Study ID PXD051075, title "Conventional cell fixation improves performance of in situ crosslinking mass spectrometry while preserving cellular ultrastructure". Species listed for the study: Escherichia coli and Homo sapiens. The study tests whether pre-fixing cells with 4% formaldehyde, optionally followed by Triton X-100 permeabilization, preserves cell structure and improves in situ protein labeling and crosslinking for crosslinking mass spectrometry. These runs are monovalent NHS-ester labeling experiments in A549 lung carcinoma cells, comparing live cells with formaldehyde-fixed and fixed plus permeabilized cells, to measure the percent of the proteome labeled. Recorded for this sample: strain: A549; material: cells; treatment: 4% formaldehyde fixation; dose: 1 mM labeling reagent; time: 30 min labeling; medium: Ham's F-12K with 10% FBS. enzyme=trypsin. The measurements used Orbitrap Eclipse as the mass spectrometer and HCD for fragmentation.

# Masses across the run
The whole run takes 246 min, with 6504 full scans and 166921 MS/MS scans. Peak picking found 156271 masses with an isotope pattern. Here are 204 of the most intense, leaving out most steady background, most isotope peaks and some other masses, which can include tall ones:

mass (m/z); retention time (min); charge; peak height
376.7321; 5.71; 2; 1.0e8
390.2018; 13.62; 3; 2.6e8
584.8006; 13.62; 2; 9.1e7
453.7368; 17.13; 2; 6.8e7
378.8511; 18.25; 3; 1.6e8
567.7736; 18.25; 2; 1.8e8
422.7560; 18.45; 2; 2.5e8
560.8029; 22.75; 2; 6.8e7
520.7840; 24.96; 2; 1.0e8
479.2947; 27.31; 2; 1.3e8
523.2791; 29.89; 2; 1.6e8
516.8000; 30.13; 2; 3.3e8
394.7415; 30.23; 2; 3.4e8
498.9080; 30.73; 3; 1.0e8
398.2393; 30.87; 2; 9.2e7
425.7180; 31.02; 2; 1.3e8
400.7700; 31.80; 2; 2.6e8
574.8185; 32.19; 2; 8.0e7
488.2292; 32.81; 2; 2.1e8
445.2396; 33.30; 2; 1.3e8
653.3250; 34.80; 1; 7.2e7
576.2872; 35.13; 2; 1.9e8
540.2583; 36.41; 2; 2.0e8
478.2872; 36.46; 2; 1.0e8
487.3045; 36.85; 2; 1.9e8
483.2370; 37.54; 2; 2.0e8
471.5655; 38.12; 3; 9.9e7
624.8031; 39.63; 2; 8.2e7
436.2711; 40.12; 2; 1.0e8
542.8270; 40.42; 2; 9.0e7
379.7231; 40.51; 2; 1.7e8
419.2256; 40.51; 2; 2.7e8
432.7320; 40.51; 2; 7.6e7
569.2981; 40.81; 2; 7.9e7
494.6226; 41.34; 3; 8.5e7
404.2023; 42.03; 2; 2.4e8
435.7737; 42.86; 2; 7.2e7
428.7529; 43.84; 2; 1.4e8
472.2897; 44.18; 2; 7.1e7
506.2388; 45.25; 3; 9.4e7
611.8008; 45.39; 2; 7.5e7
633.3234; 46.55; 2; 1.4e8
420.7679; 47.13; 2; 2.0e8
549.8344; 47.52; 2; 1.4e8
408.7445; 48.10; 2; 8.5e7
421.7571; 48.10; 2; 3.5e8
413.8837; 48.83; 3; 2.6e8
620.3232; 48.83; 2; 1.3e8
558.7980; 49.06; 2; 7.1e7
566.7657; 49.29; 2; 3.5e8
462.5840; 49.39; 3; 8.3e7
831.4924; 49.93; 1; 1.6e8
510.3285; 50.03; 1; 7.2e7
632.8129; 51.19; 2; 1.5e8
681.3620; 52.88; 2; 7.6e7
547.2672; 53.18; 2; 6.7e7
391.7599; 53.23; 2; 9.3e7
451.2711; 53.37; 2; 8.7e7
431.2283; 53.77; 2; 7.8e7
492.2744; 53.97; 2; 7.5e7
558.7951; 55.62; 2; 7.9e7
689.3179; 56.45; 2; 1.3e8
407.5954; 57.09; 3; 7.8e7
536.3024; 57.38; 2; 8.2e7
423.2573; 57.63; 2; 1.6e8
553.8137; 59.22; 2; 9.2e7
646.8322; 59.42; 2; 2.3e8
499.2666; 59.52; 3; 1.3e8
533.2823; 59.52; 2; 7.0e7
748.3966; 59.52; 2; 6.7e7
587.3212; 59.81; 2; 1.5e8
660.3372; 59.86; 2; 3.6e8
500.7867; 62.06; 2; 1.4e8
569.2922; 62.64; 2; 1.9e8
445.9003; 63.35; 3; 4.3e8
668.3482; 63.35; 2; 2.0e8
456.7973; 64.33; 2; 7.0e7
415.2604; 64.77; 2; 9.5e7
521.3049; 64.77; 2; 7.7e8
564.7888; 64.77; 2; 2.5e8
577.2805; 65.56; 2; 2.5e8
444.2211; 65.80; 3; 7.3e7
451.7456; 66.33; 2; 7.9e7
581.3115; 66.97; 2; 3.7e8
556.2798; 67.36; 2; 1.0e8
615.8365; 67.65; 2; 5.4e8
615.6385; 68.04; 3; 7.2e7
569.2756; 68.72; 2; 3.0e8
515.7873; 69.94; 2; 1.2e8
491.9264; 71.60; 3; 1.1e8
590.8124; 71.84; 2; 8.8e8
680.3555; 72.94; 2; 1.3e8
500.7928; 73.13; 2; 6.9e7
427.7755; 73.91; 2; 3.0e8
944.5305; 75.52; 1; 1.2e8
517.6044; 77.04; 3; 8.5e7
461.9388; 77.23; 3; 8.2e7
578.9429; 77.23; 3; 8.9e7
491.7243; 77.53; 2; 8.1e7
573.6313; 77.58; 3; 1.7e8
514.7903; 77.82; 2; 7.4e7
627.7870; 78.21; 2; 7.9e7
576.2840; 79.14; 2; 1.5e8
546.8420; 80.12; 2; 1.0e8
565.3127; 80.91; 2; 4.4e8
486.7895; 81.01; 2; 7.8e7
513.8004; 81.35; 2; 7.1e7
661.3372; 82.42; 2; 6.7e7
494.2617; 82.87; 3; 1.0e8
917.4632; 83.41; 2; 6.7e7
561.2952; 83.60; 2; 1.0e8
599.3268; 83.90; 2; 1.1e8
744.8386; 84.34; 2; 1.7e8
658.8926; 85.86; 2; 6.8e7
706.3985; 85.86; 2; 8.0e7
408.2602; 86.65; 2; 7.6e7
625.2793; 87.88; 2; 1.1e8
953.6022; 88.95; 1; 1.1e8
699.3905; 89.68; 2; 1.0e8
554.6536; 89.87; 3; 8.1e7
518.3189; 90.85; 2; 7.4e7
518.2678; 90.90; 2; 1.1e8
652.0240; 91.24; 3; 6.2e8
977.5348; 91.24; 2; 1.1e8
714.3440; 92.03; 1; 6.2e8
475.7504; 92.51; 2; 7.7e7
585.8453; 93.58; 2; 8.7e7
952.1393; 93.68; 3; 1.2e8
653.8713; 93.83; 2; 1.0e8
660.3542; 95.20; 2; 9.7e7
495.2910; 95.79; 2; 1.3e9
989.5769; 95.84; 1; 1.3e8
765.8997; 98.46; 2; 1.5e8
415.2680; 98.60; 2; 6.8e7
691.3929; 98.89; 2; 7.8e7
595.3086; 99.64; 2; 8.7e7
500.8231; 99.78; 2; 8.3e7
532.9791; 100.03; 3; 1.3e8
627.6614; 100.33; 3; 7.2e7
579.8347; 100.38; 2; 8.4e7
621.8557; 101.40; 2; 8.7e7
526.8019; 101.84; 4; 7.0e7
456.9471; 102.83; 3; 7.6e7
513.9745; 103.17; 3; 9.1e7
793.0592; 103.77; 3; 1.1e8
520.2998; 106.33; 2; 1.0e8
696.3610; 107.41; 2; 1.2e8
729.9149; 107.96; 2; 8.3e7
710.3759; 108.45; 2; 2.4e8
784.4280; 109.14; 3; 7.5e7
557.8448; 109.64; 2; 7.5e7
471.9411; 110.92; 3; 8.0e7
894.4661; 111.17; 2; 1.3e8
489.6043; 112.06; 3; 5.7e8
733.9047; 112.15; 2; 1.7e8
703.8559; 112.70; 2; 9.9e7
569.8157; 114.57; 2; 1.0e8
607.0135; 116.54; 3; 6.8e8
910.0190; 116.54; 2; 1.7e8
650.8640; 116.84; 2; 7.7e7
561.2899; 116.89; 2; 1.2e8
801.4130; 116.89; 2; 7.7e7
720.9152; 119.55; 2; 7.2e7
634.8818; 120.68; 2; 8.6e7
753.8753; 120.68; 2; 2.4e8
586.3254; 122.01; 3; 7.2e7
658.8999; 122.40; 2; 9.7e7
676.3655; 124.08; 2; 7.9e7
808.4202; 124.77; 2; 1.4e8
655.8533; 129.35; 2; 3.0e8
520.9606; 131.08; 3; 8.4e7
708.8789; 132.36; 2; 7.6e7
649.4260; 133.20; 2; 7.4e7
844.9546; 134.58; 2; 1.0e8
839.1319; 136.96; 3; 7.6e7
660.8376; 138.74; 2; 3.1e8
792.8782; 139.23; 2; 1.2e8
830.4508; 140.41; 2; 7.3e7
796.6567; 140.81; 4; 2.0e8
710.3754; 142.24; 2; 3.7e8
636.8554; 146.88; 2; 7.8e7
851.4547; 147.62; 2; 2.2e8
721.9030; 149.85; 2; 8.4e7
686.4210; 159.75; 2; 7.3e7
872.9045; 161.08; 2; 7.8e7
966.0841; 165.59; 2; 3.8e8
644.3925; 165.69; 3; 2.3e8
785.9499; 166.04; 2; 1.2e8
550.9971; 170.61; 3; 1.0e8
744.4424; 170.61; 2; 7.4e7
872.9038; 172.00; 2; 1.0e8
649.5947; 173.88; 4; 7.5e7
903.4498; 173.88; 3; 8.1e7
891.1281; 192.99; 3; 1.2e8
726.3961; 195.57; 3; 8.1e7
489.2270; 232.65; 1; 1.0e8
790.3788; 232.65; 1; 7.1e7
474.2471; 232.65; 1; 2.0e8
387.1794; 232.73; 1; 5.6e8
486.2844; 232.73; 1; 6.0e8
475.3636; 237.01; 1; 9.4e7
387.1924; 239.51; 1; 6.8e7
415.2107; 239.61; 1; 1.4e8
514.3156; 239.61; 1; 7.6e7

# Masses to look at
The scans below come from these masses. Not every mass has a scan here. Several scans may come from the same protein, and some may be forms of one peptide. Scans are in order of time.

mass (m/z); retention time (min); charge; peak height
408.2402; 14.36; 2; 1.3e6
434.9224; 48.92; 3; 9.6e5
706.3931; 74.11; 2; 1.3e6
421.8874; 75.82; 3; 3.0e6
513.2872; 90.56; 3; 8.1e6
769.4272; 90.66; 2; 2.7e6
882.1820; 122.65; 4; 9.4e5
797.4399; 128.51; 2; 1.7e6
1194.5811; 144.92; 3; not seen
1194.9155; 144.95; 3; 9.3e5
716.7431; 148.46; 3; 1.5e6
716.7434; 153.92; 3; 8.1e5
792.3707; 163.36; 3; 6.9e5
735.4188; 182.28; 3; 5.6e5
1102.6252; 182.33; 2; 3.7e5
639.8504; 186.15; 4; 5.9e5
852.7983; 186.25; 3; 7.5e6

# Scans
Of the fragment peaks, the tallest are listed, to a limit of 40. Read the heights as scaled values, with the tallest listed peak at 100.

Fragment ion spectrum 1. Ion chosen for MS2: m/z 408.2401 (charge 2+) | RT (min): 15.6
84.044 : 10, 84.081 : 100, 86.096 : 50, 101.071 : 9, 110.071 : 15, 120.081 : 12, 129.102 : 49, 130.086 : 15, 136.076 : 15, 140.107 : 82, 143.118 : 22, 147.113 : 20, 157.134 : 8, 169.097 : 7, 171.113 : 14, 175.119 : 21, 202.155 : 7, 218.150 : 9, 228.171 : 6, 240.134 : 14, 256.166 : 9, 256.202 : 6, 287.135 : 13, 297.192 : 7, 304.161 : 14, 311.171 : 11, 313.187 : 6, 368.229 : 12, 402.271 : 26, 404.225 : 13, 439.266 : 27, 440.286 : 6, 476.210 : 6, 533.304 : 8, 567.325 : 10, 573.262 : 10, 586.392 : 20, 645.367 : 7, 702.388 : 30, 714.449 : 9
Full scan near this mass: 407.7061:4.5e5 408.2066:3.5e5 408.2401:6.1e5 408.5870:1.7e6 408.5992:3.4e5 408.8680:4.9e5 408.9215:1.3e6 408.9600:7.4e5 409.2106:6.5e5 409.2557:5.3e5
Top hit: IGGK[+56.0262]GTAR - leaning
From: Transcription factor BTF3 (BTF3, P20290) (or a close relative), if the peptide is right
Assignments:
84.044 : 10 (?), 84.081 : 100 (?), 86.096 : 50 (imm(L/I)), 101.071 : 9 (?), 110.071 : 15 (?), 120.081 : 12 (?), 129.102 : 49 (?), 130.086 : 15 (?), 136.076 : 15 (?), 140.107 : 82 (?), 143.118 : 22 (a2), 147.113 : 20 (?), 157.134 : 8 (?), 169.097 : 7 (?), 171.113 : 14 (b2), 175.119 : 21 (y1), 202.155 : 7 (?), 218.150 : 9 (?), 228.171 : 6 (?), 240.134 : 14 (?), 256.166 : 9 (?), 256.202 : 6 (?), 287.135 : 13 (?), 297.192 : 7 (?), 304.161 : 14 (?), 311.171 : 11 (?), 313.187 : 6 (?), 368.229 : 12 (?), 402.271 : 26 (?), 404.225 : 13 (y4), 439.266 : 27 (?), 440.286 : 6 (?), 476.210 : 6 (?), 533.304 : 8 (?), 567.325 : 10 (?), 573.262 : 10 (?), 586.392 : 20 (?), 645.367 : 7 (y6), 702.388 : 30 (y7), 714.449 : 9 (?)

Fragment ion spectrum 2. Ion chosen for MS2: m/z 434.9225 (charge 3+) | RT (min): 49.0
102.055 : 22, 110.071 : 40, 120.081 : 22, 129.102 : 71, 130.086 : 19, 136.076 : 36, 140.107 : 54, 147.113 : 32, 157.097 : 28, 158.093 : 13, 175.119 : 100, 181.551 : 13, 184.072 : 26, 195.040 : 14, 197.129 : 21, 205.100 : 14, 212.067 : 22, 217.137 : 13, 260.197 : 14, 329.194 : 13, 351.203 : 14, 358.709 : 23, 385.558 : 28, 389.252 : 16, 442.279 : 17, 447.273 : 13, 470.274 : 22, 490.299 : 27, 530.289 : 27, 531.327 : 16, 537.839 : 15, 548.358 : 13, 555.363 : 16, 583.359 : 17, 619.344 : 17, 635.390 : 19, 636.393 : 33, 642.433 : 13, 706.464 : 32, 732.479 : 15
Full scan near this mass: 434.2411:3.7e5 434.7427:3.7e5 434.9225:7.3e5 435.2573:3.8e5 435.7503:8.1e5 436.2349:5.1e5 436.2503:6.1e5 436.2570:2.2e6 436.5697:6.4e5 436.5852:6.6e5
Top hit: NNPSK[+56.0262]PLHVIK - tentative
From: WD repeat-containing protein 1 (WDR1, O75083), if the peptide is right
Assignments:
102.055 : 22 (?), 110.071 : 40 (imm(H)), 120.081 : 22 (?), 129.102 : 71 (y1-H2O), 130.086 : 19 (y1-NH3), 136.076 : 36 (?), 140.107 : 54 (?), 147.113 : 32 (y1), 157.097 : 28 (?), 158.093 : 13 (?), 175.119 : 100 (?), 181.551 : 13 (?), 184.072 : 26 (?), 195.040 : 14 (?), 197.129 : 21 (?), 205.100 : 14 (?), 212.067 : 22 (b2-NH3), 217.137 : 13 (?), 260.197 : 14 (y2), 329.194 : 13 (?), 351.203 : 14 (?), 358.709 : 23 (?), 385.558 : 28 (?), 389.252 : 16 (?), 442.279 : 17 (?), 447.273 : 13 (?), 470.274 : 22 (?), 490.299 : 27 (?), 530.289 : 27 (?), 531.327 : 16 (?), 537.839 : 15 (y9++), 548.358 : 13 (?), 555.363 : 16 (?), 583.359 : 17 (?), 619.344 : 17 (?), 635.390 : 19 (?), 636.393 : 33 (?), 642.433 : 13 (?), 706.464 : 32 (y6), 732.479 : 15 (?)

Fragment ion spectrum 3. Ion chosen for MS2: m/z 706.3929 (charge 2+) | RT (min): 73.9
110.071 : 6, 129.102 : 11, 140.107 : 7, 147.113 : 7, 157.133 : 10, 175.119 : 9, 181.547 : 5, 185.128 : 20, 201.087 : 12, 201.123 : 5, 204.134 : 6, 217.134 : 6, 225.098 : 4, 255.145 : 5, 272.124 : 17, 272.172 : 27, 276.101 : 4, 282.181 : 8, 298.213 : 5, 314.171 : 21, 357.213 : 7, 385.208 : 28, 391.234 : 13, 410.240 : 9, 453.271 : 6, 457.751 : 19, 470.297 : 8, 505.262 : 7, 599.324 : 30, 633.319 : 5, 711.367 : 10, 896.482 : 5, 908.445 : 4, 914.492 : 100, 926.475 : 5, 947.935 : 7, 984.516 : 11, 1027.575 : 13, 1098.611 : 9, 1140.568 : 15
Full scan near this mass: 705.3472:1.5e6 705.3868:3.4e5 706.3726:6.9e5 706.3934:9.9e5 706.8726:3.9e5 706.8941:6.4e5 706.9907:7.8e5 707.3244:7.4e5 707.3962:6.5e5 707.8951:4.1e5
Top hit: LAEALPK[+56.0262]QSVDGK - fairly confident
From: Transcription factor BTF3 (BTF3, P20290)
Assignments:
110.071 : 6 (?), 129.102 : 11 (y1-H2O), 140.107 : 7 (?), 147.113 : 7 (y1), 157.133 : 10 (a2), 175.119 : 9 (?), 181.547 : 5 (?), 185.128 : 20 (b2), 201.087 : 12 (int AE), 201.123 : 5 (?), 204.134 : 6 (y2), 217.134 : 6 (?), 225.098 : 4 (?), 255.145 : 5 (?), 272.124 : 17 (int AEA), 272.172 : 27 (?), 276.101 : 4 (?), 282.181 : 8 (int PK[+56.0262]), 298.213 : 5 (?), 314.171 : 21 (b3), 357.213 : 7 (a4), 385.208 : 28 (b4), 391.234 : 13 (?), 410.240 : 9 (int PK[+56.0262]Q), 453.271 : 6 (?), 457.751 : 19 (y8++), 470.297 : 8 (?), 505.262 : 7 (y5), 599.324 : 30 (?), 633.319 : 5 (y6), 711.367 : 10 (int PK[+56.0262]QSVD), 896.482 : 5 (y8-H2O), 908.445 : 4 (?), 914.492 : 100 (y8), 926.475 : 5 (?), 947.935 : 7 (?), 984.516 : 11 (?), 1027.575 : 13 (y9), 1098.611 : 9 (y10), 1140.568 : 15 (?)

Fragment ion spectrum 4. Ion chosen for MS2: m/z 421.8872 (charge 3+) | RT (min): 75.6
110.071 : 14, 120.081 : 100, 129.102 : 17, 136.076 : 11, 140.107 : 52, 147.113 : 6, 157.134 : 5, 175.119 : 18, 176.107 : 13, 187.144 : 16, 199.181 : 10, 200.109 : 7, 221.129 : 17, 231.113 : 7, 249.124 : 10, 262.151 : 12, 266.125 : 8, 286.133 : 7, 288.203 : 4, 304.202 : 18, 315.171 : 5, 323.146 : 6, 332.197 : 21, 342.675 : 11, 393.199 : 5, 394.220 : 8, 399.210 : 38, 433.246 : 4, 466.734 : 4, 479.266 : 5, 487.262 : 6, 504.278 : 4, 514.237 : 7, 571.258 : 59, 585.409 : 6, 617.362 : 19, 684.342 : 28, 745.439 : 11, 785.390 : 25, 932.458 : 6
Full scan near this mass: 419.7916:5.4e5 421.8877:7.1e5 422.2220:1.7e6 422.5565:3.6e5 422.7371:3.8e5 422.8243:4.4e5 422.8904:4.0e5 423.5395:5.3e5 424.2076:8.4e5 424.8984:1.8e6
Top hit: FK[+56.0262]FTIGDHSR - fairly confident
From: WD repeat-containing protein 1 (WDR1, O75083)
Assignments:
110.071 : 14 (imm(H)), 120.081 : 100 (imm(F)), 129.102 : 17 (?), 136.076 : 11 (?), 140.107 : 52 (?), 147.113 : 6 (?), 157.134 : 5 (?), 175.119 : 18 (y1), 176.107 : 13 (?), 187.144 : 16 (?), 199.181 : 10 (?), 200.109 : 7 (y3++), 221.129 : 17 (int FT-CO), 231.113 : 7 (int FT-H2O), 249.124 : 10 (int FT), 262.151 : 12 (y2), 266.125 : 8 (?), 286.133 : 7 (y5++), 288.203 : 4 (?), 304.202 : 18 (a2), 315.171 : 5 (b2-NH3), 323.146 : 6 (?), 332.197 : 21 (b2), 342.675 : 11 (y6++), 393.199 : 5 (y7++), 394.220 : 8 (?), 399.210 : 38 (y3), 433.246 : 4 (int K[+56.0262]FT), 466.734 : 4 (y8++), 479.266 : 5 (b3), 487.262 : 6 (?), 504.278 : 4 (?), 514.237 : 7 (y4), 571.258 : 59 (y5), 585.409 : 6 (?), 617.362 : 19 (?), 684.342 : 28 (y6), 745.439 : 11 (?), 785.390 : 25 (y7), 932.458 : 6 (y8)

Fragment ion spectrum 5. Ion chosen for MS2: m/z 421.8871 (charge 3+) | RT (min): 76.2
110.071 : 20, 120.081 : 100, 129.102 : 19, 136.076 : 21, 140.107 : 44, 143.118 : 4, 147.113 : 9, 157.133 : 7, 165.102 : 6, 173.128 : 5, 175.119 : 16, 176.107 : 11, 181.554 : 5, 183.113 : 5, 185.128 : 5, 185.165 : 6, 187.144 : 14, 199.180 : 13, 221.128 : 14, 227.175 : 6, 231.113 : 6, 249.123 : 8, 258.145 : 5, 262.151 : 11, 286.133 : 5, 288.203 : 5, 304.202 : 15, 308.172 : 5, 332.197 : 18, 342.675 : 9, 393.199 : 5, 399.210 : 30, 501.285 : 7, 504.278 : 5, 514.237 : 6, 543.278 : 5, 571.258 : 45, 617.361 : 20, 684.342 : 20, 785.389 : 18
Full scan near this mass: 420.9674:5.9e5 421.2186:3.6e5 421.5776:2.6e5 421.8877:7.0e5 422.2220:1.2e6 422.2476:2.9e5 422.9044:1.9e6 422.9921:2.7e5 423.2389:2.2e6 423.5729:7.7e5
Same precursor as scan 4. Recurring here: scan 4's y3, y4, y5, y5++, y6, y6++, y7 and y7++.
Top hit: FK[+56.0262]FTIGDHSR - fairly confident
From: WD repeat-containing protein 1 (WDR1, O75083)
Assignments:
110.071 : 20 (imm(H)), 120.081 : 100 (imm(F)), 129.102 : 19 (?), 136.076 : 21 (?), 140.107 : 44 (?), 143.118 : 4 (?), 147.113 : 9 (?), 157.133 : 7 (?), 165.102 : 6 (?), 173.128 : 5 (?), 175.119 : 16 (y1), 176.107 : 11 (?), 181.554 : 5 (?), 183.113 : 5 (?), 185.128 : 5 (?), 185.165 : 6 (?), 187.144 : 14 (?), 199.180 : 13 (?), 221.128 : 14 (int FT-CO), 227.175 : 6 (?), 231.113 : 6 (int FT-H2O), 249.123 : 8 (int FT), 258.145 : 5 (?), 262.151 : 11 (y2), 286.133 : 5 (y5++), 288.203 : 5 (?), 304.202 : 15 (a2), 308.172 : 5 (?), 332.197 : 18 (b2), 342.675 : 9 (y6++), 393.199 : 5 (y7++), 399.210 : 30 (y3), 501.285 : 7 (?), 504.278 : 5 (?), 514.237 : 6 (y4), 543.278 : 5 (?), 571.258 : 45 (y5), 617.361 : 20 (?), 684.342 : 20 (y6), 785.389 : 18 (y7)

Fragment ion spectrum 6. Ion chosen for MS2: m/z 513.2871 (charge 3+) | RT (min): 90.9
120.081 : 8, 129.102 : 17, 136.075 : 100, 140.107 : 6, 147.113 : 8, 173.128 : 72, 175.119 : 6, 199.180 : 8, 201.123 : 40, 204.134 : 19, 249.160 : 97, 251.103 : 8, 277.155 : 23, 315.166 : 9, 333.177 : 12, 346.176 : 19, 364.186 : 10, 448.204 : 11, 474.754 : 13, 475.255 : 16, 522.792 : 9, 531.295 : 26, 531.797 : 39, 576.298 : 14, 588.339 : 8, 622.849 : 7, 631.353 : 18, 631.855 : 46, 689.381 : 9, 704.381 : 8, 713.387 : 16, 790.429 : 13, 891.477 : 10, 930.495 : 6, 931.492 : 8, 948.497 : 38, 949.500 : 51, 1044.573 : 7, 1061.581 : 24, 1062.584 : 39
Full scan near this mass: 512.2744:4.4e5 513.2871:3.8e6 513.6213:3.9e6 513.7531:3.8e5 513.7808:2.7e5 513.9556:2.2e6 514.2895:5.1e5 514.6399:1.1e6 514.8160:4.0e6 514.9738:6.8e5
Top hit: LYSILGTTLKDEGK - confident
From: WD repeat-containing protein 1 (WDR1, O75083)
Assignments:
120.081 : 8 (?), 129.102 : 17 (y1-H2O), 136.075 : 100 (imm(Y)), 140.107 : 6 (?), 147.113 : 8 (y1), 173.128 : 72 (int SI-CO), 175.119 : 6 (?), 199.180 : 8 (?), 201.123 : 40 (int SI), 204.134 : 19 (y2), 249.160 : 97 (a2), 251.103 : 8 (int YS), 277.155 : 23 (b2), 315.166 : 9 (y3-H2O), 333.177 : 12 (y3), 346.176 : 19 (b3-H2O), 364.186 : 10 (b3), 448.204 : 11 (y4), 474.754 : 13 (y9++), 475.255 : 16 (?), 522.792 : 9 (?), 531.295 : 26 (y10++), 531.797 : 39 (?), 576.298 : 14 (y5), 588.339 : 8 (?), 622.849 : 7 (?), 631.353 : 18 (y12++), 631.855 : 46 (?), 689.381 : 9 (y6), 704.381 : 8 (?), 713.387 : 16 (?), 790.429 : 13 (y7), 891.477 : 10 (y8), 930.495 : 6 (y9-H2O), 931.492 : 8 (?), 948.497 : 38 (y9), 949.500 : 51 (?), 1044.573 : 7 (?), 1061.581 : 24 (y10), 1062.584 : 39 (?)

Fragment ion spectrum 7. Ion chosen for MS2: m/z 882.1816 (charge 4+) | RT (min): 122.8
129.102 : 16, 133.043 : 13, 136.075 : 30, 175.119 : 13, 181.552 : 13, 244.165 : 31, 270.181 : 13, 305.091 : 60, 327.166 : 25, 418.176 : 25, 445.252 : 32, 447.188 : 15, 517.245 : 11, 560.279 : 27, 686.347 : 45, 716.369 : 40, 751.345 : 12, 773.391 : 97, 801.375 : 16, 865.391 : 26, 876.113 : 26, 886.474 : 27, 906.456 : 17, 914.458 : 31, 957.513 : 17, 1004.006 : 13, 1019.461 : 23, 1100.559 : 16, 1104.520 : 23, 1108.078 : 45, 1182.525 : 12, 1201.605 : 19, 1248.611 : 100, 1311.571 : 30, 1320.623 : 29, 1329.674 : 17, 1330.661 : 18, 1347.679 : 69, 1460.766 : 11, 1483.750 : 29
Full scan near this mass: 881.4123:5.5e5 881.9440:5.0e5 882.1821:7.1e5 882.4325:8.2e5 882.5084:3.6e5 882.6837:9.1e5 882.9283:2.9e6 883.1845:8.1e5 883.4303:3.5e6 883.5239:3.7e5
Top hit: KC[+57.0215]FSIDNPGYEPEVVAVHPGGDTVAIGGVDGNVR - fairly confident
From: WD repeat-containing protein 1 (WDR1, O75083)
Assignments:
129.102 : 16 (?), 133.043 : 13 (imm(C(cam))), 136.075 : 30 (imm(Y)), 175.119 : 13 (y1), 181.552 : 13 (?), 244.165 : 31 (?), 270.181 : 13 (int VVA), 305.091 : 60 (?), 327.166 : 25 (?), 418.176 : 25 (?), 445.252 : 32 (y4), 447.188 : 15 (int PGYE), 517.245 : 11 (?), 560.279 : 27 (y5), 686.347 : 45 (?), 716.369 : 40 (y7), 751.345 : 12 (b6), 773.391 : 97 (y8), 801.375 : 16 (?), 865.391 : 26 (b7), 876.113 : 26 (?), 886.474 : 27 (y9), 906.456 : 17 (?), 914.458 : 31 (?), 957.513 : 17 (y10), 1004.006 : 13 (?), 1019.461 : 23 (b9), 1100.559 : 16 (?), 1104.520 : 23 (?), 1108.078 : 45 (y23++), 1182.525 : 12 (b10), 1201.605 : 19 (?), 1248.611 : 100 (?), 1311.571 : 30 (b11), 1320.623 : 29 (b25++), 1329.674 : 17 (y14), 1330.661 : 18 (?), 1347.679 : 69 (?), 1460.766 : 11 (?), 1483.750 : 29 (y16)

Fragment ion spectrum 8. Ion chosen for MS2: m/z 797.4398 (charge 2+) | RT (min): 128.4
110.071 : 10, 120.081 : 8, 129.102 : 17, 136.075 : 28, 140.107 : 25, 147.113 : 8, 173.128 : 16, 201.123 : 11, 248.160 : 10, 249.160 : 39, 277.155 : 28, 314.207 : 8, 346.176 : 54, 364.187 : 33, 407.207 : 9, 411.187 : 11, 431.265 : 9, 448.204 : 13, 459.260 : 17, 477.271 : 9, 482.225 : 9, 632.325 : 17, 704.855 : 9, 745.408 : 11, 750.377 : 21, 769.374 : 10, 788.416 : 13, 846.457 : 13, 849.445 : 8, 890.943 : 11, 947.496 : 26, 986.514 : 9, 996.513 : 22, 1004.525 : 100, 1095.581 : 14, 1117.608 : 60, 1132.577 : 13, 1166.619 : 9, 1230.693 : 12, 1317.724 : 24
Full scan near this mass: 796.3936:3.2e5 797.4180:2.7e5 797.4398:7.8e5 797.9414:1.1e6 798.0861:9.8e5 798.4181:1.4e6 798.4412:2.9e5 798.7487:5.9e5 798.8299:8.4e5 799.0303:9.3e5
Against scan 6, the neutral mass is about 56.03 Da heavier. The peaks in common include that scan's b2, b3, y1 and y4. Moved by the same mass: that scan's y5 to 632.325, y6 to 745.408, y7 to 846.457, y8 to 947.496, y9 to 1004.525.
Top hit: LYSILGTTLK[+56.0262]DEGK - fairly confident
From: WD repeat-containing protein 1 (WDR1, O75083)
Assignments:
110.071 : 10 (?), 120.081 : 8 (?), 129.102 : 17 (y1-H2O), 136.075 : 28 (imm(Y)), 140.107 : 25 (?), 147.113 : 8 (y1), 173.128 : 16 (int SI-CO), 201.123 : 11 (int SI), 248.160 : 10 (?), 249.160 : 39 (a2), 277.155 : 28 (b2), 314.207 : 8 (int SIL), 346.176 : 54 (b3-H2O), 364.187 : 33 (b3), 407.207 : 9 (?), 411.187 : 11 (?), 431.265 : 9 (?), 448.204 : 13 (y4), 459.260 : 17 (b4-H2O), 477.271 : 9 (b4), 482.225 : 9 (?), 632.325 : 17 (y5), 704.855 : 9 (?), 745.408 : 11 (y6), 750.377 : 21 (?), 769.374 : 10 (?), 788.416 : 13 (?), 846.457 : 13 (y7), 849.445 : 8 (?), 890.943 : 11 (?), 947.496 : 26 (y8), 986.514 : 9 (y9-H2O), 996.513 : 22 (?), 1004.525 : 100 (y9), 1095.581 : 14 (?), 1117.608 : 60 (y10), 1132.577 : 13 (?), 1166.619 : 9 (?), 1230.693 : 12 (y11), 1317.724 : 24 (y12)

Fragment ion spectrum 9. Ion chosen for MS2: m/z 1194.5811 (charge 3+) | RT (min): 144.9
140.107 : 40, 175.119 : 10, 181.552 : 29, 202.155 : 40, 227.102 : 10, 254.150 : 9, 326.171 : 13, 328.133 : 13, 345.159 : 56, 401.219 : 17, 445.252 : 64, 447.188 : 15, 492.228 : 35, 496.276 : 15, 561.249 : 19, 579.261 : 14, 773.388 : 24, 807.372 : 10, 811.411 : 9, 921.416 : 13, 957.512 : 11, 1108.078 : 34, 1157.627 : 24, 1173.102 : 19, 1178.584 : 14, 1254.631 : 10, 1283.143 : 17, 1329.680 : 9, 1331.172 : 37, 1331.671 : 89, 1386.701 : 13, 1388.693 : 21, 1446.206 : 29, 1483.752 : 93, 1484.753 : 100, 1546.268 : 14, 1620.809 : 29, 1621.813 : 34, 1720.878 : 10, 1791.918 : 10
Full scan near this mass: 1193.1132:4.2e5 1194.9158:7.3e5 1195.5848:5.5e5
Top hit: K[+56.0262]C[+57.0215]FSIDNPGYEPEVVAVHPGGDTVAIGGVDGNVR - tentative
From: WD repeat-containing protein 1 (WDR1, O75083), if the peptide is right
Assignments:
140.107 : 40 (?), 175.119 : 10 (y1), 181.552 : 29 (?), 202.155 : 40 (?), 227.102 : 10 (int EP), 254.150 : 9 (?), 326.171 : 13 (int PEV), 328.133 : 13 (b2-NH3), 345.159 : 56 (b2), 401.219 : 17 (?), 445.252 : 64 (y4), 447.188 : 15 (int PGYE), 492.228 : 35 (b3), 496.276 : 15 (int PEVVA), 561.249 : 19 (b4-H2O), 579.261 : 14 (b4), 773.388 : 24 (y8), 807.372 : 10 (b6), 811.411 : 9 (?), 921.416 : 13 (b7), 957.512 : 11 (y10), 1108.078 : 34 (y23++), 1157.627 : 24 (y12), 1173.102 : 19 (?), 1178.584 : 14 (?), 1254.631 : 10 (?), 1283.143 : 17 (?), 1329.680 : 9 (y14), 1331.172 : 37 (y27++), 1331.671 : 89 (y27++ 13C), 1386.701 : 13 (y15), 1388.693 : 21 (?), 1446.206 : 29 (?), 1483.752 : 93 (y16), 1484.753 : 100 (y16 13C), 1546.268 : 14 (?), 1620.809 : 29 (y17), 1621.813 : 34 (y17 13C), 1720.878 : 10 (?), 1791.918 : 10 (?)

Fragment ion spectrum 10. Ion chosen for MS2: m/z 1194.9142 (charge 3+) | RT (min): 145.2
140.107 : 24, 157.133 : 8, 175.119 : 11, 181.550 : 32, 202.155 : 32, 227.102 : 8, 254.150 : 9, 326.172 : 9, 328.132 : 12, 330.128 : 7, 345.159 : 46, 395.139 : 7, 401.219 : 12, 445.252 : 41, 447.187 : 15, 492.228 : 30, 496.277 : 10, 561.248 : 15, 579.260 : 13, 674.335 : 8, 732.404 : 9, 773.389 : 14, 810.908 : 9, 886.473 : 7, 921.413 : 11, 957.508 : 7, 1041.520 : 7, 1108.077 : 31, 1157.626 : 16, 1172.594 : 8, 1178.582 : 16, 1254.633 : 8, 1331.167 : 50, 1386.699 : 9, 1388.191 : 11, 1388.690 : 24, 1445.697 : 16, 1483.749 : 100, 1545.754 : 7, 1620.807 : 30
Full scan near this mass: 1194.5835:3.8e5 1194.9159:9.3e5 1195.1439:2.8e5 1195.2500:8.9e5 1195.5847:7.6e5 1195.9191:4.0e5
Top hit: K[+56.0262]C[+57.0215]FSIDNPGYEPEVVAVHPGGDTVAIGGVDGNVR at M+1 - leaning
From: WD repeat-containing protein 1 (WDR1, O75083), if the peptide is right
Assignments:
140.107 : 24 (?), 157.133 : 8 (a1), 175.119 : 11 (y1), 181.550 : 32 (?), 202.155 : 32 (?), 227.102 : 8 (int EP), 254.150 : 9 (?), 326.172 : 9 (int PEV), 328.132 : 12 (b2-NH3), 330.128 : 7 (?), 345.159 : 46 (b2), 395.139 : 7 (int C[+57.0215]FS), 401.219 : 12 (?), 445.252 : 41 (y4), 447.187 : 15 (int PGYE), 492.228 : 30 (b3), 496.277 : 10 (int PEVVA), 561.248 : 15 (b4-H2O), 579.260 : 13 (b4), 674.335 : 8 (b5-H2O), 732.404 : 9 (?), 773.389 : 14 (y8), 810.908 : 9 (y17++), 886.473 : 7 (y9), 921.413 : 11 (b7), 957.508 : 7 (y10), 1041.520 : 7 (?), 1108.077 : 31 (y23++), 1157.626 : 16 (y12), 1172.594 : 8 (y24++), 1178.582 : 16 (?), 1254.633 : 8 (y13-H2O), 1331.167 : 50 (y27++), 1386.699 : 9 (y15), 1388.191 : 11 (y28++), 1388.690 : 24 (y28++ 13C), 1445.697 : 16 (y29++), 1483.749 : 100 (y16), 1545.754 : 7 (y31++), 1620.807 : 30 (y17)

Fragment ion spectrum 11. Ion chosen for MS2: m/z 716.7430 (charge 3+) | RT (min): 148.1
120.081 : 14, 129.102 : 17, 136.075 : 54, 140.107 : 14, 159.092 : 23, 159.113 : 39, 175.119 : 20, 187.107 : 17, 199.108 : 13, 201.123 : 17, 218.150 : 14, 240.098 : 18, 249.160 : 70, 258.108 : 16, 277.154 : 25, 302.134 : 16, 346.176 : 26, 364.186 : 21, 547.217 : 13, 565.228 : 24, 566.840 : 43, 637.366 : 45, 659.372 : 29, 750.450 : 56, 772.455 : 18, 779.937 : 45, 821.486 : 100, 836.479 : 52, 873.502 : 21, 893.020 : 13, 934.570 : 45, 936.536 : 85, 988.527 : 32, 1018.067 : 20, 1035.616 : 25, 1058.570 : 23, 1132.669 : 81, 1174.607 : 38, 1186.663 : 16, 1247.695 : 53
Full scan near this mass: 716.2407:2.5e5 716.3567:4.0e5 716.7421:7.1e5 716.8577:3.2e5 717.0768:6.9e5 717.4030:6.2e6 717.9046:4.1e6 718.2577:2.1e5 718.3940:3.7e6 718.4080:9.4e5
Top hit: LYSILGTTLKDEGK[+56.0262]LLEAK - doubtful
From: WD repeat-containing protein 1 (WDR1, O75083), if the peptide is right
Assignments:
120.081 : 14 (?), 129.102 : 17 (y1-H2O), 136.075 : 54 (imm(Y)), 140.107 : 14 (?), 159.092 : 23 (?), 159.113 : 39 (?), 175.119 : 20 (?), 187.107 : 17 (?), 199.108 : 13 (?), 201.123 : 17 (y2-NH3), 218.150 : 14 (y2), 240.098 : 18 (?), 249.160 : 70 (a2), 258.108 : 16 (?), 277.154 : 25 (b2), 302.134 : 16 (?), 346.176 : 26 (b3-H2O), 364.186 : 21 (b3), 547.217 : 13 (?), 565.228 : 24 (?), 566.840 : 43 (?), 637.366 : 45 (?), 659.372 : 29 (?), 750.450 : 56 (?), 772.455 : 18 (?), 779.937 : 45 (y14++), 821.486 : 100 (?), 836.479 : 52 (y15++), 873.502 : 21 (?), 893.020 : 13 (y16++), 934.570 : 45 (?), 936.536 : 85 (y17++), 988.527 : 32 (?), 1018.067 : 20 (y18++), 1035.616 : 25 (?), 1058.570 : 23 (y9), 1132.669 : 81 (?), 1174.607 : 38 (?), 1186.663 : 16 (y10), 1247.695 : 53 (?)

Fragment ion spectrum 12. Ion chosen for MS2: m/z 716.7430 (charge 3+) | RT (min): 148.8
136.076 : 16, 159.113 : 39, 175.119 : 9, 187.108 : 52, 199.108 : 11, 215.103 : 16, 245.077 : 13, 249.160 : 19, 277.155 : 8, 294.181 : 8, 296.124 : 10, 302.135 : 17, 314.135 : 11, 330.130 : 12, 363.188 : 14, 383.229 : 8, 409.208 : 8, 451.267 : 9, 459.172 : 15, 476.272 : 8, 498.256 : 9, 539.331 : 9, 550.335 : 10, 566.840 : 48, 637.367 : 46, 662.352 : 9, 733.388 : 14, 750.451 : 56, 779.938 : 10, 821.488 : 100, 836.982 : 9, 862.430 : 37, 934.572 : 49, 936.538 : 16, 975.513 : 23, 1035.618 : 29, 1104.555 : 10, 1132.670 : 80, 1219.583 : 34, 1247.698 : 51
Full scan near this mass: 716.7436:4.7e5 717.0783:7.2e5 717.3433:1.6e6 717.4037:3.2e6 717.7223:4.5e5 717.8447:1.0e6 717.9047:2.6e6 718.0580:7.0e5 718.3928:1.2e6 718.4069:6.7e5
Top hit: none found

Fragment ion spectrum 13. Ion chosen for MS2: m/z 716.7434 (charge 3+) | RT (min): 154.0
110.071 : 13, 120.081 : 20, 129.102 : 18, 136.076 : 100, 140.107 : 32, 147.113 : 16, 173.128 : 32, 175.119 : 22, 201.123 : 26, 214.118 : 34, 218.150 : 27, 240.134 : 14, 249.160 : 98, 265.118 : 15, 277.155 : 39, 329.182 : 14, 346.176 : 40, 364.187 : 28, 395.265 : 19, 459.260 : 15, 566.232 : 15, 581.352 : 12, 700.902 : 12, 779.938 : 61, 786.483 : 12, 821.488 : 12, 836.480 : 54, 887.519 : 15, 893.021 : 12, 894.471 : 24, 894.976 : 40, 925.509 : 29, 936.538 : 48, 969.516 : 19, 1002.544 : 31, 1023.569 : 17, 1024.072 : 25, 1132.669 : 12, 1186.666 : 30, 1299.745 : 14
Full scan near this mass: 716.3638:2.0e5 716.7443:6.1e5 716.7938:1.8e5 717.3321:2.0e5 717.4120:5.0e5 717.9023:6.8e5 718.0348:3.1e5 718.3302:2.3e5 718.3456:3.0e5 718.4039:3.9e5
Relative to scan 8, this peptide measures about 554.34 Da heavier. Recurring here: scan 8's b2, b3 and y1. Moved by the same mass: that scan's y4 to 1002.544 (y9 here), y5 to 1186.666 (y10 here), y6 to 1299.745 (y11 here).
Top hit: LYSILGTTLK[+56.0262]DEGKLLEAK - fairly confident
From: WD repeat-containing protein 1 (WDR1, O75083)
Assignments:
110.071 : 13 (?), 120.081 : 20 (?), 129.102 : 18 (y1-H2O), 136.076 : 100 (imm(Y)), 140.107 : 32 (?), 147.113 : 16 (y1), 173.128 : 32 (?), 175.119 : 22 (?), 201.123 : 26 (y2-NH3), 214.118 : 34 (?), 218.150 : 27 (y2), 240.134 : 14 (?), 249.160 : 98 (a2), 265.118 : 15 (?), 277.155 : 39 (b2), 329.182 : 14 (y3-H2O), 346.176 : 40 (b3-H2O), 364.187 : 28 (b3), 395.265 : 19 (?), 459.260 : 15 (b4-H2O), 566.232 : 15 (?), 581.352 : 12 (?), 700.902 : 12 (y12++), 779.938 : 61 (y14++), 786.483 : 12 (?), 821.488 : 12 (?), 836.480 : 54 (y15++), 887.519 : 15 (y8), 893.021 : 12 (y16++), 894.471 : 24 (?), 894.976 : 40 (?), 925.509 : 29 (?), 936.538 : 48 (y17++), 969.516 : 19 (?), 1002.544 : 31 (y9), 1023.569 : 17 (?), 1024.072 : 25 (?), 1132.669 : 12 (?), 1186.666 : 30 (y10), 1299.745 : 14 (y11)

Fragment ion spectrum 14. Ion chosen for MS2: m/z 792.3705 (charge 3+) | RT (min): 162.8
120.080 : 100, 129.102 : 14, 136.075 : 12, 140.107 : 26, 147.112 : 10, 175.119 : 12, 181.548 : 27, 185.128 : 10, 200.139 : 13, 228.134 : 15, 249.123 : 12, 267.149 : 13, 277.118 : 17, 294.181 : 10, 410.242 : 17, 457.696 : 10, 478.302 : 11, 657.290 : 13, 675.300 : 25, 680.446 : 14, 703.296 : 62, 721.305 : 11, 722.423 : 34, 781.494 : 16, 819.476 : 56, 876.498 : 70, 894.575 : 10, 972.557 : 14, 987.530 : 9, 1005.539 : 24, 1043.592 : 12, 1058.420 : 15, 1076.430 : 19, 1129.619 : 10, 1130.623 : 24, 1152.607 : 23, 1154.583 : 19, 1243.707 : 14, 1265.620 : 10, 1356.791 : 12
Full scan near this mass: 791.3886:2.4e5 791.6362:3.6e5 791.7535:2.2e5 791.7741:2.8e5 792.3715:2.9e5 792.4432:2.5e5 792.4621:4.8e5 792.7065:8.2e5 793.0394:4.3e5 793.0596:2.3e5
Top hit: LATGSDDNC[+57.0215]AAFFEGPPFK[+56.0262]FK - fairly confident
From: WD repeat-containing protein 1 (WDR1, O75083)
Assignments:
120.080 : 100 (imm(F)), 129.102 : 14 (y1-H2O), 136.075 : 12 (?), 140.107 : 26 (?), 147.112 : 10 (y1), 175.119 : 12 (?), 181.548 : 27 (?), 185.128 : 10 (b2), 200.139 : 13 (?), 228.134 : 15 (?), 249.123 : 12 (int FE-CO), 267.149 : 13 (?), 277.118 : 17 (int FE), 294.181 : 10 (y2), 410.242 : 17 (y6++), 457.696 : 10 (?), 478.302 : 11 (y3), 657.290 : 13 (?), 675.300 : 25 (?), 680.446 : 14 (?), 703.296 : 62 (?), 721.305 : 11 (?), 722.423 : 34 (y5), 781.494 : 16 (?), 819.476 : 56 (y6), 876.498 : 70 (y7), 894.575 : 10 (?), 972.557 : 14 (?), 987.530 : 9 (y8-H2O), 1005.539 : 24 (y8), 1043.592 : 12 (?), 1058.420 : 15 (b11-H2O), 1076.430 : 19 (b11), 1129.619 : 10 (?), 1130.623 : 24 (?), 1152.607 : 23 (y9), 1154.583 : 19 (?), 1243.707 : 14 (?), 1265.620 : 10 (?), 1356.791 : 12 (?)

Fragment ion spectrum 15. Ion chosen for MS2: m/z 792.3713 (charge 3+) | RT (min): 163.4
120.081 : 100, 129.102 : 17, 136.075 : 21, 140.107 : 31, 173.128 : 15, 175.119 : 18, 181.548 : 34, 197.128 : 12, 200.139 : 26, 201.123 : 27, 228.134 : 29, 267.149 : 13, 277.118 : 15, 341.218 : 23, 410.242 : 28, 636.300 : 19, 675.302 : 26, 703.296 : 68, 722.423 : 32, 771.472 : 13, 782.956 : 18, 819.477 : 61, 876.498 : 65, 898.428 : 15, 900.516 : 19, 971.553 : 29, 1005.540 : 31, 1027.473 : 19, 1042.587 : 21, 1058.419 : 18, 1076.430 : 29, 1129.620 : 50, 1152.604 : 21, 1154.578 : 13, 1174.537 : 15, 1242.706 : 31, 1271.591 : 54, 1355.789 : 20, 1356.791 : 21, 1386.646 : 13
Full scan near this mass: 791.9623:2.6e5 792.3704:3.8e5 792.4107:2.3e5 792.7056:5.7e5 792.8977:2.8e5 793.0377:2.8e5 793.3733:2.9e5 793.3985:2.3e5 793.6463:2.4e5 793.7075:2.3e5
Top hit: LATGSDDNC[+57.0215]AAFFEGPPFK[+56.0262]FK - doubtful; or LATGSDDNC[+57.0215]AAFFEGPPFKFK[+56.0262] - doubtful
These differ only in where the modification sits.
From: WD repeat-containing protein 1 (WDR1, O75083), if the peptide is right
Assignments, taking the likeliest candidate:
120.081 : 100 (imm(F)), 129.102 : 17 (y1-H2O), 136.075 : 21 (?), 140.107 : 31 (?), 173.128 : 15 (?), 175.119 : 18 (?), 181.548 : 34 (?), 197.128 : 12 (?), 200.139 : 26 (?), 201.123 : 27 (?), 228.134 : 29 (?), 267.149 : 13 (?), 277.118 : 15 (?), 341.218 : 23 (?), 410.242 : 28 (y6++), 636.300 : 19 (?), 675.302 : 26 (?), 703.296 : 68 (?), 722.423 : 32 (y5), 771.472 : 13 (?), 782.956 : 18 (?), 819.477 : 61 (y6), 876.498 : 65 (y7), 898.428 : 15 (?), 900.516 : 19 (?), 971.553 : 29 (?), 1005.540 : 31 (y8), 1027.473 : 19 (?), 1042.587 : 21 (?), 1058.419 : 18 (b11-H2O), 1076.430 : 29 (b11), 1129.620 : 50 (?), 1152.604 : 21 (y9), 1154.578 : 13 (?), 1174.537 : 15 (?), 1242.706 : 31 (?), 1271.591 : 54 (?), 1355.789 : 20 (?), 1356.791 : 21 (?), 1386.646 : 13 (?)

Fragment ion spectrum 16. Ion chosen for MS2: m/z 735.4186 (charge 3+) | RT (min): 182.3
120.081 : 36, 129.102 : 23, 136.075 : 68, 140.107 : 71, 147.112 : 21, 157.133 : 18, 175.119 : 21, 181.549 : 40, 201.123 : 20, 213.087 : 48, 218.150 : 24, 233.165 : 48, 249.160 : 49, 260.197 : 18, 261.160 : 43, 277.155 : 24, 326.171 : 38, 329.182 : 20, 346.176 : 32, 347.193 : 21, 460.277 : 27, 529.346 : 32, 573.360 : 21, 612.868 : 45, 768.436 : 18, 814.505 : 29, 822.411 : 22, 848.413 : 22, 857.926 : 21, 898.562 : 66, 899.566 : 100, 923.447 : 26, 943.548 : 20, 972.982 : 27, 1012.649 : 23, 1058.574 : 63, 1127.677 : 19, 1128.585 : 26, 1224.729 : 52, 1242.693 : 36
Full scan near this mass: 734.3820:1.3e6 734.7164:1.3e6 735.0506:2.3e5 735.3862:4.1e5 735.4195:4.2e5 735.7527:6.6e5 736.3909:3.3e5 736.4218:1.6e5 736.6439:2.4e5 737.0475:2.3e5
Relative to scan 13, the neutral mass is about 56.03 Da heavier. Shared peaks include that scan's b2, y1 and y2. Shifted by that mass: that scan's y8 to 943.548, y9 to 1058.574, y10 to 1242.693.
Top hit: LYSILGTTLK[+56.0262]DEGK[+56.0262]LLEAK - fairly confident
From: WD repeat-containing protein 1 (WDR1, O75083)
Assignments:
120.081 : 36 (?), 129.102 : 23 (y1-H2O), 136.075 : 68 (imm(Y)), 140.107 : 71 (?), 147.112 : 21 (y1), 157.133 : 18 (?), 175.119 : 21 (?), 181.549 : 40 (?), 201.123 : 20 (y2-NH3), 213.087 : 48 (?), 218.150 : 24 (y2), 233.165 : 48 (?), 249.160 : 49 (a2), 260.197 : 18 (?), 261.160 : 43 (?), 277.155 : 24 (b2), 326.171 : 38 (?), 329.182 : 20 (y3-H2O), 346.176 : 32 (b3-H2O), 347.193 : 21 (y3), 460.277 : 27 (y4), 529.346 : 32 (?), 573.360 : 21 (y5), 612.868 : 45 (?), 768.436 : 18 (?), 814.505 : 29 (y7), 822.411 : 22 (?), 848.413 : 22 (?), 857.926 : 21 (?), 898.562 : 66 (?), 899.566 : 100 (?), 923.447 : 26 (?), 943.548 : 20 (y8), 972.982 : 27 (?), 1012.649 : 23 (?), 1058.574 : 63 (y9), 1127.677 : 19 (?), 1128.585 : 26 (?), 1224.729 : 52 (?), 1242.693 : 36 (y10)

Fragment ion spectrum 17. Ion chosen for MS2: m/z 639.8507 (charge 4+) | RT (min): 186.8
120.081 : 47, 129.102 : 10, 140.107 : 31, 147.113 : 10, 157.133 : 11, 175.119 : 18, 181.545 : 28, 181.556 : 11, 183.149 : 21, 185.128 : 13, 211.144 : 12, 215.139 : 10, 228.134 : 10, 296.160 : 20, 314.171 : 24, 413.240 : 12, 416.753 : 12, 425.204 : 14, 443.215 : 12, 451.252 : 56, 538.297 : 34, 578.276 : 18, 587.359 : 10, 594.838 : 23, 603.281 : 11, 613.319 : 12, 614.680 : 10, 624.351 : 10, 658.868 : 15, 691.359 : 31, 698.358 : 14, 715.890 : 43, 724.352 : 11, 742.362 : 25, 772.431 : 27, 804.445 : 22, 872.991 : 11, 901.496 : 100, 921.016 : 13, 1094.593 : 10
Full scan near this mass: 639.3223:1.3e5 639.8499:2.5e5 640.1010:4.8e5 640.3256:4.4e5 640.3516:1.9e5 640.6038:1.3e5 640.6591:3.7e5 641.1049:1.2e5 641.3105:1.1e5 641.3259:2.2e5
Top hit: QLTEMLPSILNQLGADSLTSLRR - fairly confident
From: Transcription factor BTF3 (BTF3, P20290)
Assignments:
120.081 : 47 (?), 129.102 : 10 (?), 140.107 : 31 (?), 147.113 : 10 (?), 157.133 : 11 (?), 175.119 : 18 (y1), 181.545 : 28 (?), 181.556 : 11 (?), 183.149 : 21 (?), 185.128 : 13 (?), 211.144 : 12 (?), 215.139 : 10 (?), 228.134 : 10 (?), 296.160 : 20 (?), 314.171 : 24 (?), 413.240 : 12 (?), 416.753 : 12 (y7++), 425.204 : 14 (?), 443.215 : 12 (?), 451.252 : 56 (?), 538.297 : 34 (y10++), 578.276 : 18 (?), 587.359 : 10 (?), 594.838 : 23 (y11++), 603.281 : 11 (b5), 613.319 : 12 (?), 614.680 : 10 (?), 624.351 : 10 (?), 658.868 : 15 (y12++), 691.359 : 31 (?), 698.358 : 14 (b6-H2O), 715.890 : 43 (y13++), 724.352 : 11 (?), 742.362 : 25 (?), 772.431 : 27 (y14++), 804.445 : 22 (?), 872.991 : 11 (?), 901.496 : 100 (?), 921.016 : 13 (y17++), 1094.593 : 10 (?)

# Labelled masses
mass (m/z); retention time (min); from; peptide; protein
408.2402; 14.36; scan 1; IGGK[+56.0262]GTAR (uncertain); BTF3 (or a close relative), if the peptide is right
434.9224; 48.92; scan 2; NNPSK[+56.0262]PLHVIK (only a guess); WDR1, if the peptide is right
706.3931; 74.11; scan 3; LAEALPK[+56.0262]QSVDGK; BTF3
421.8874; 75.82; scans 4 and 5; FK[+56.0262]FTIGDHSR; WDR1
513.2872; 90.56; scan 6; LYSILGTTLKDEGK; WDR1
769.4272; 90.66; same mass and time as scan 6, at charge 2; LYSILGTTLKDEGK; WDR1
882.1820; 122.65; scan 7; KC[+57.0215]FSIDNPGYEPEVVAVHPGGDTVAIGGVDGNVR; WDR1
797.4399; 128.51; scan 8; LYSILGTTLK[+56.0262]DEGK; WDR1
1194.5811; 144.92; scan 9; K[+56.0262]C[+57.0215]FSIDNPGYEPEVVAVHPGGDTVAIGGVDGNVR (only a guess); WDR1, if the peptide is right
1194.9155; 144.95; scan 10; K[+56.0262]C[+57.0215]FSIDNPGYEPEVVAVHPGGDTVAIGGVDGNVR at M+1 (uncertain); WDR1, if the peptide is right
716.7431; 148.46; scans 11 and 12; LYSILGTTLKDEGK[+56.0262]LLEAK (only a guess); WDR1, if the peptide is right
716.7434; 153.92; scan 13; LYSILGTTLK[+56.0262]DEGKLLEAK; WDR1
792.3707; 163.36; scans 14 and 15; LATGSDDNC[+57.0215]AAFFEGPPFK[+56.0262]FK; WDR1
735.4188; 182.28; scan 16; LYSILGTTLK[+56.0262]DEGK[+56.0262]LLEAK; WDR1
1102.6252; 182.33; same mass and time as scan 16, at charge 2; LYSILGTTLK[+56.0262]DEGK[+56.0262]LLEAK; WDR1
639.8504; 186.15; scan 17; QLTEMLPSILNQLGADSLTSLRR; BTF3
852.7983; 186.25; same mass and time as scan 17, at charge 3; QLTEMLPSILNQLGADSLTSLRR; BTF3

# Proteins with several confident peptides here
- Scans 3 and 17: 2 peptides of Transcription factor BTF3 (BTF3, P20290). These scans cover residues 142-177 of its 206 residues. Scan 1 may belong here too.
- Scans 4, 5, 6, 7, 8, 13, 14 and 16: 5 peptides of WD repeat-containing protein 1 (WDR1, O75083). These scans cover residues 162-190 and 437-489 of its 606 residues. Scans 2, 9, 10, 11 and 15 may belong here too.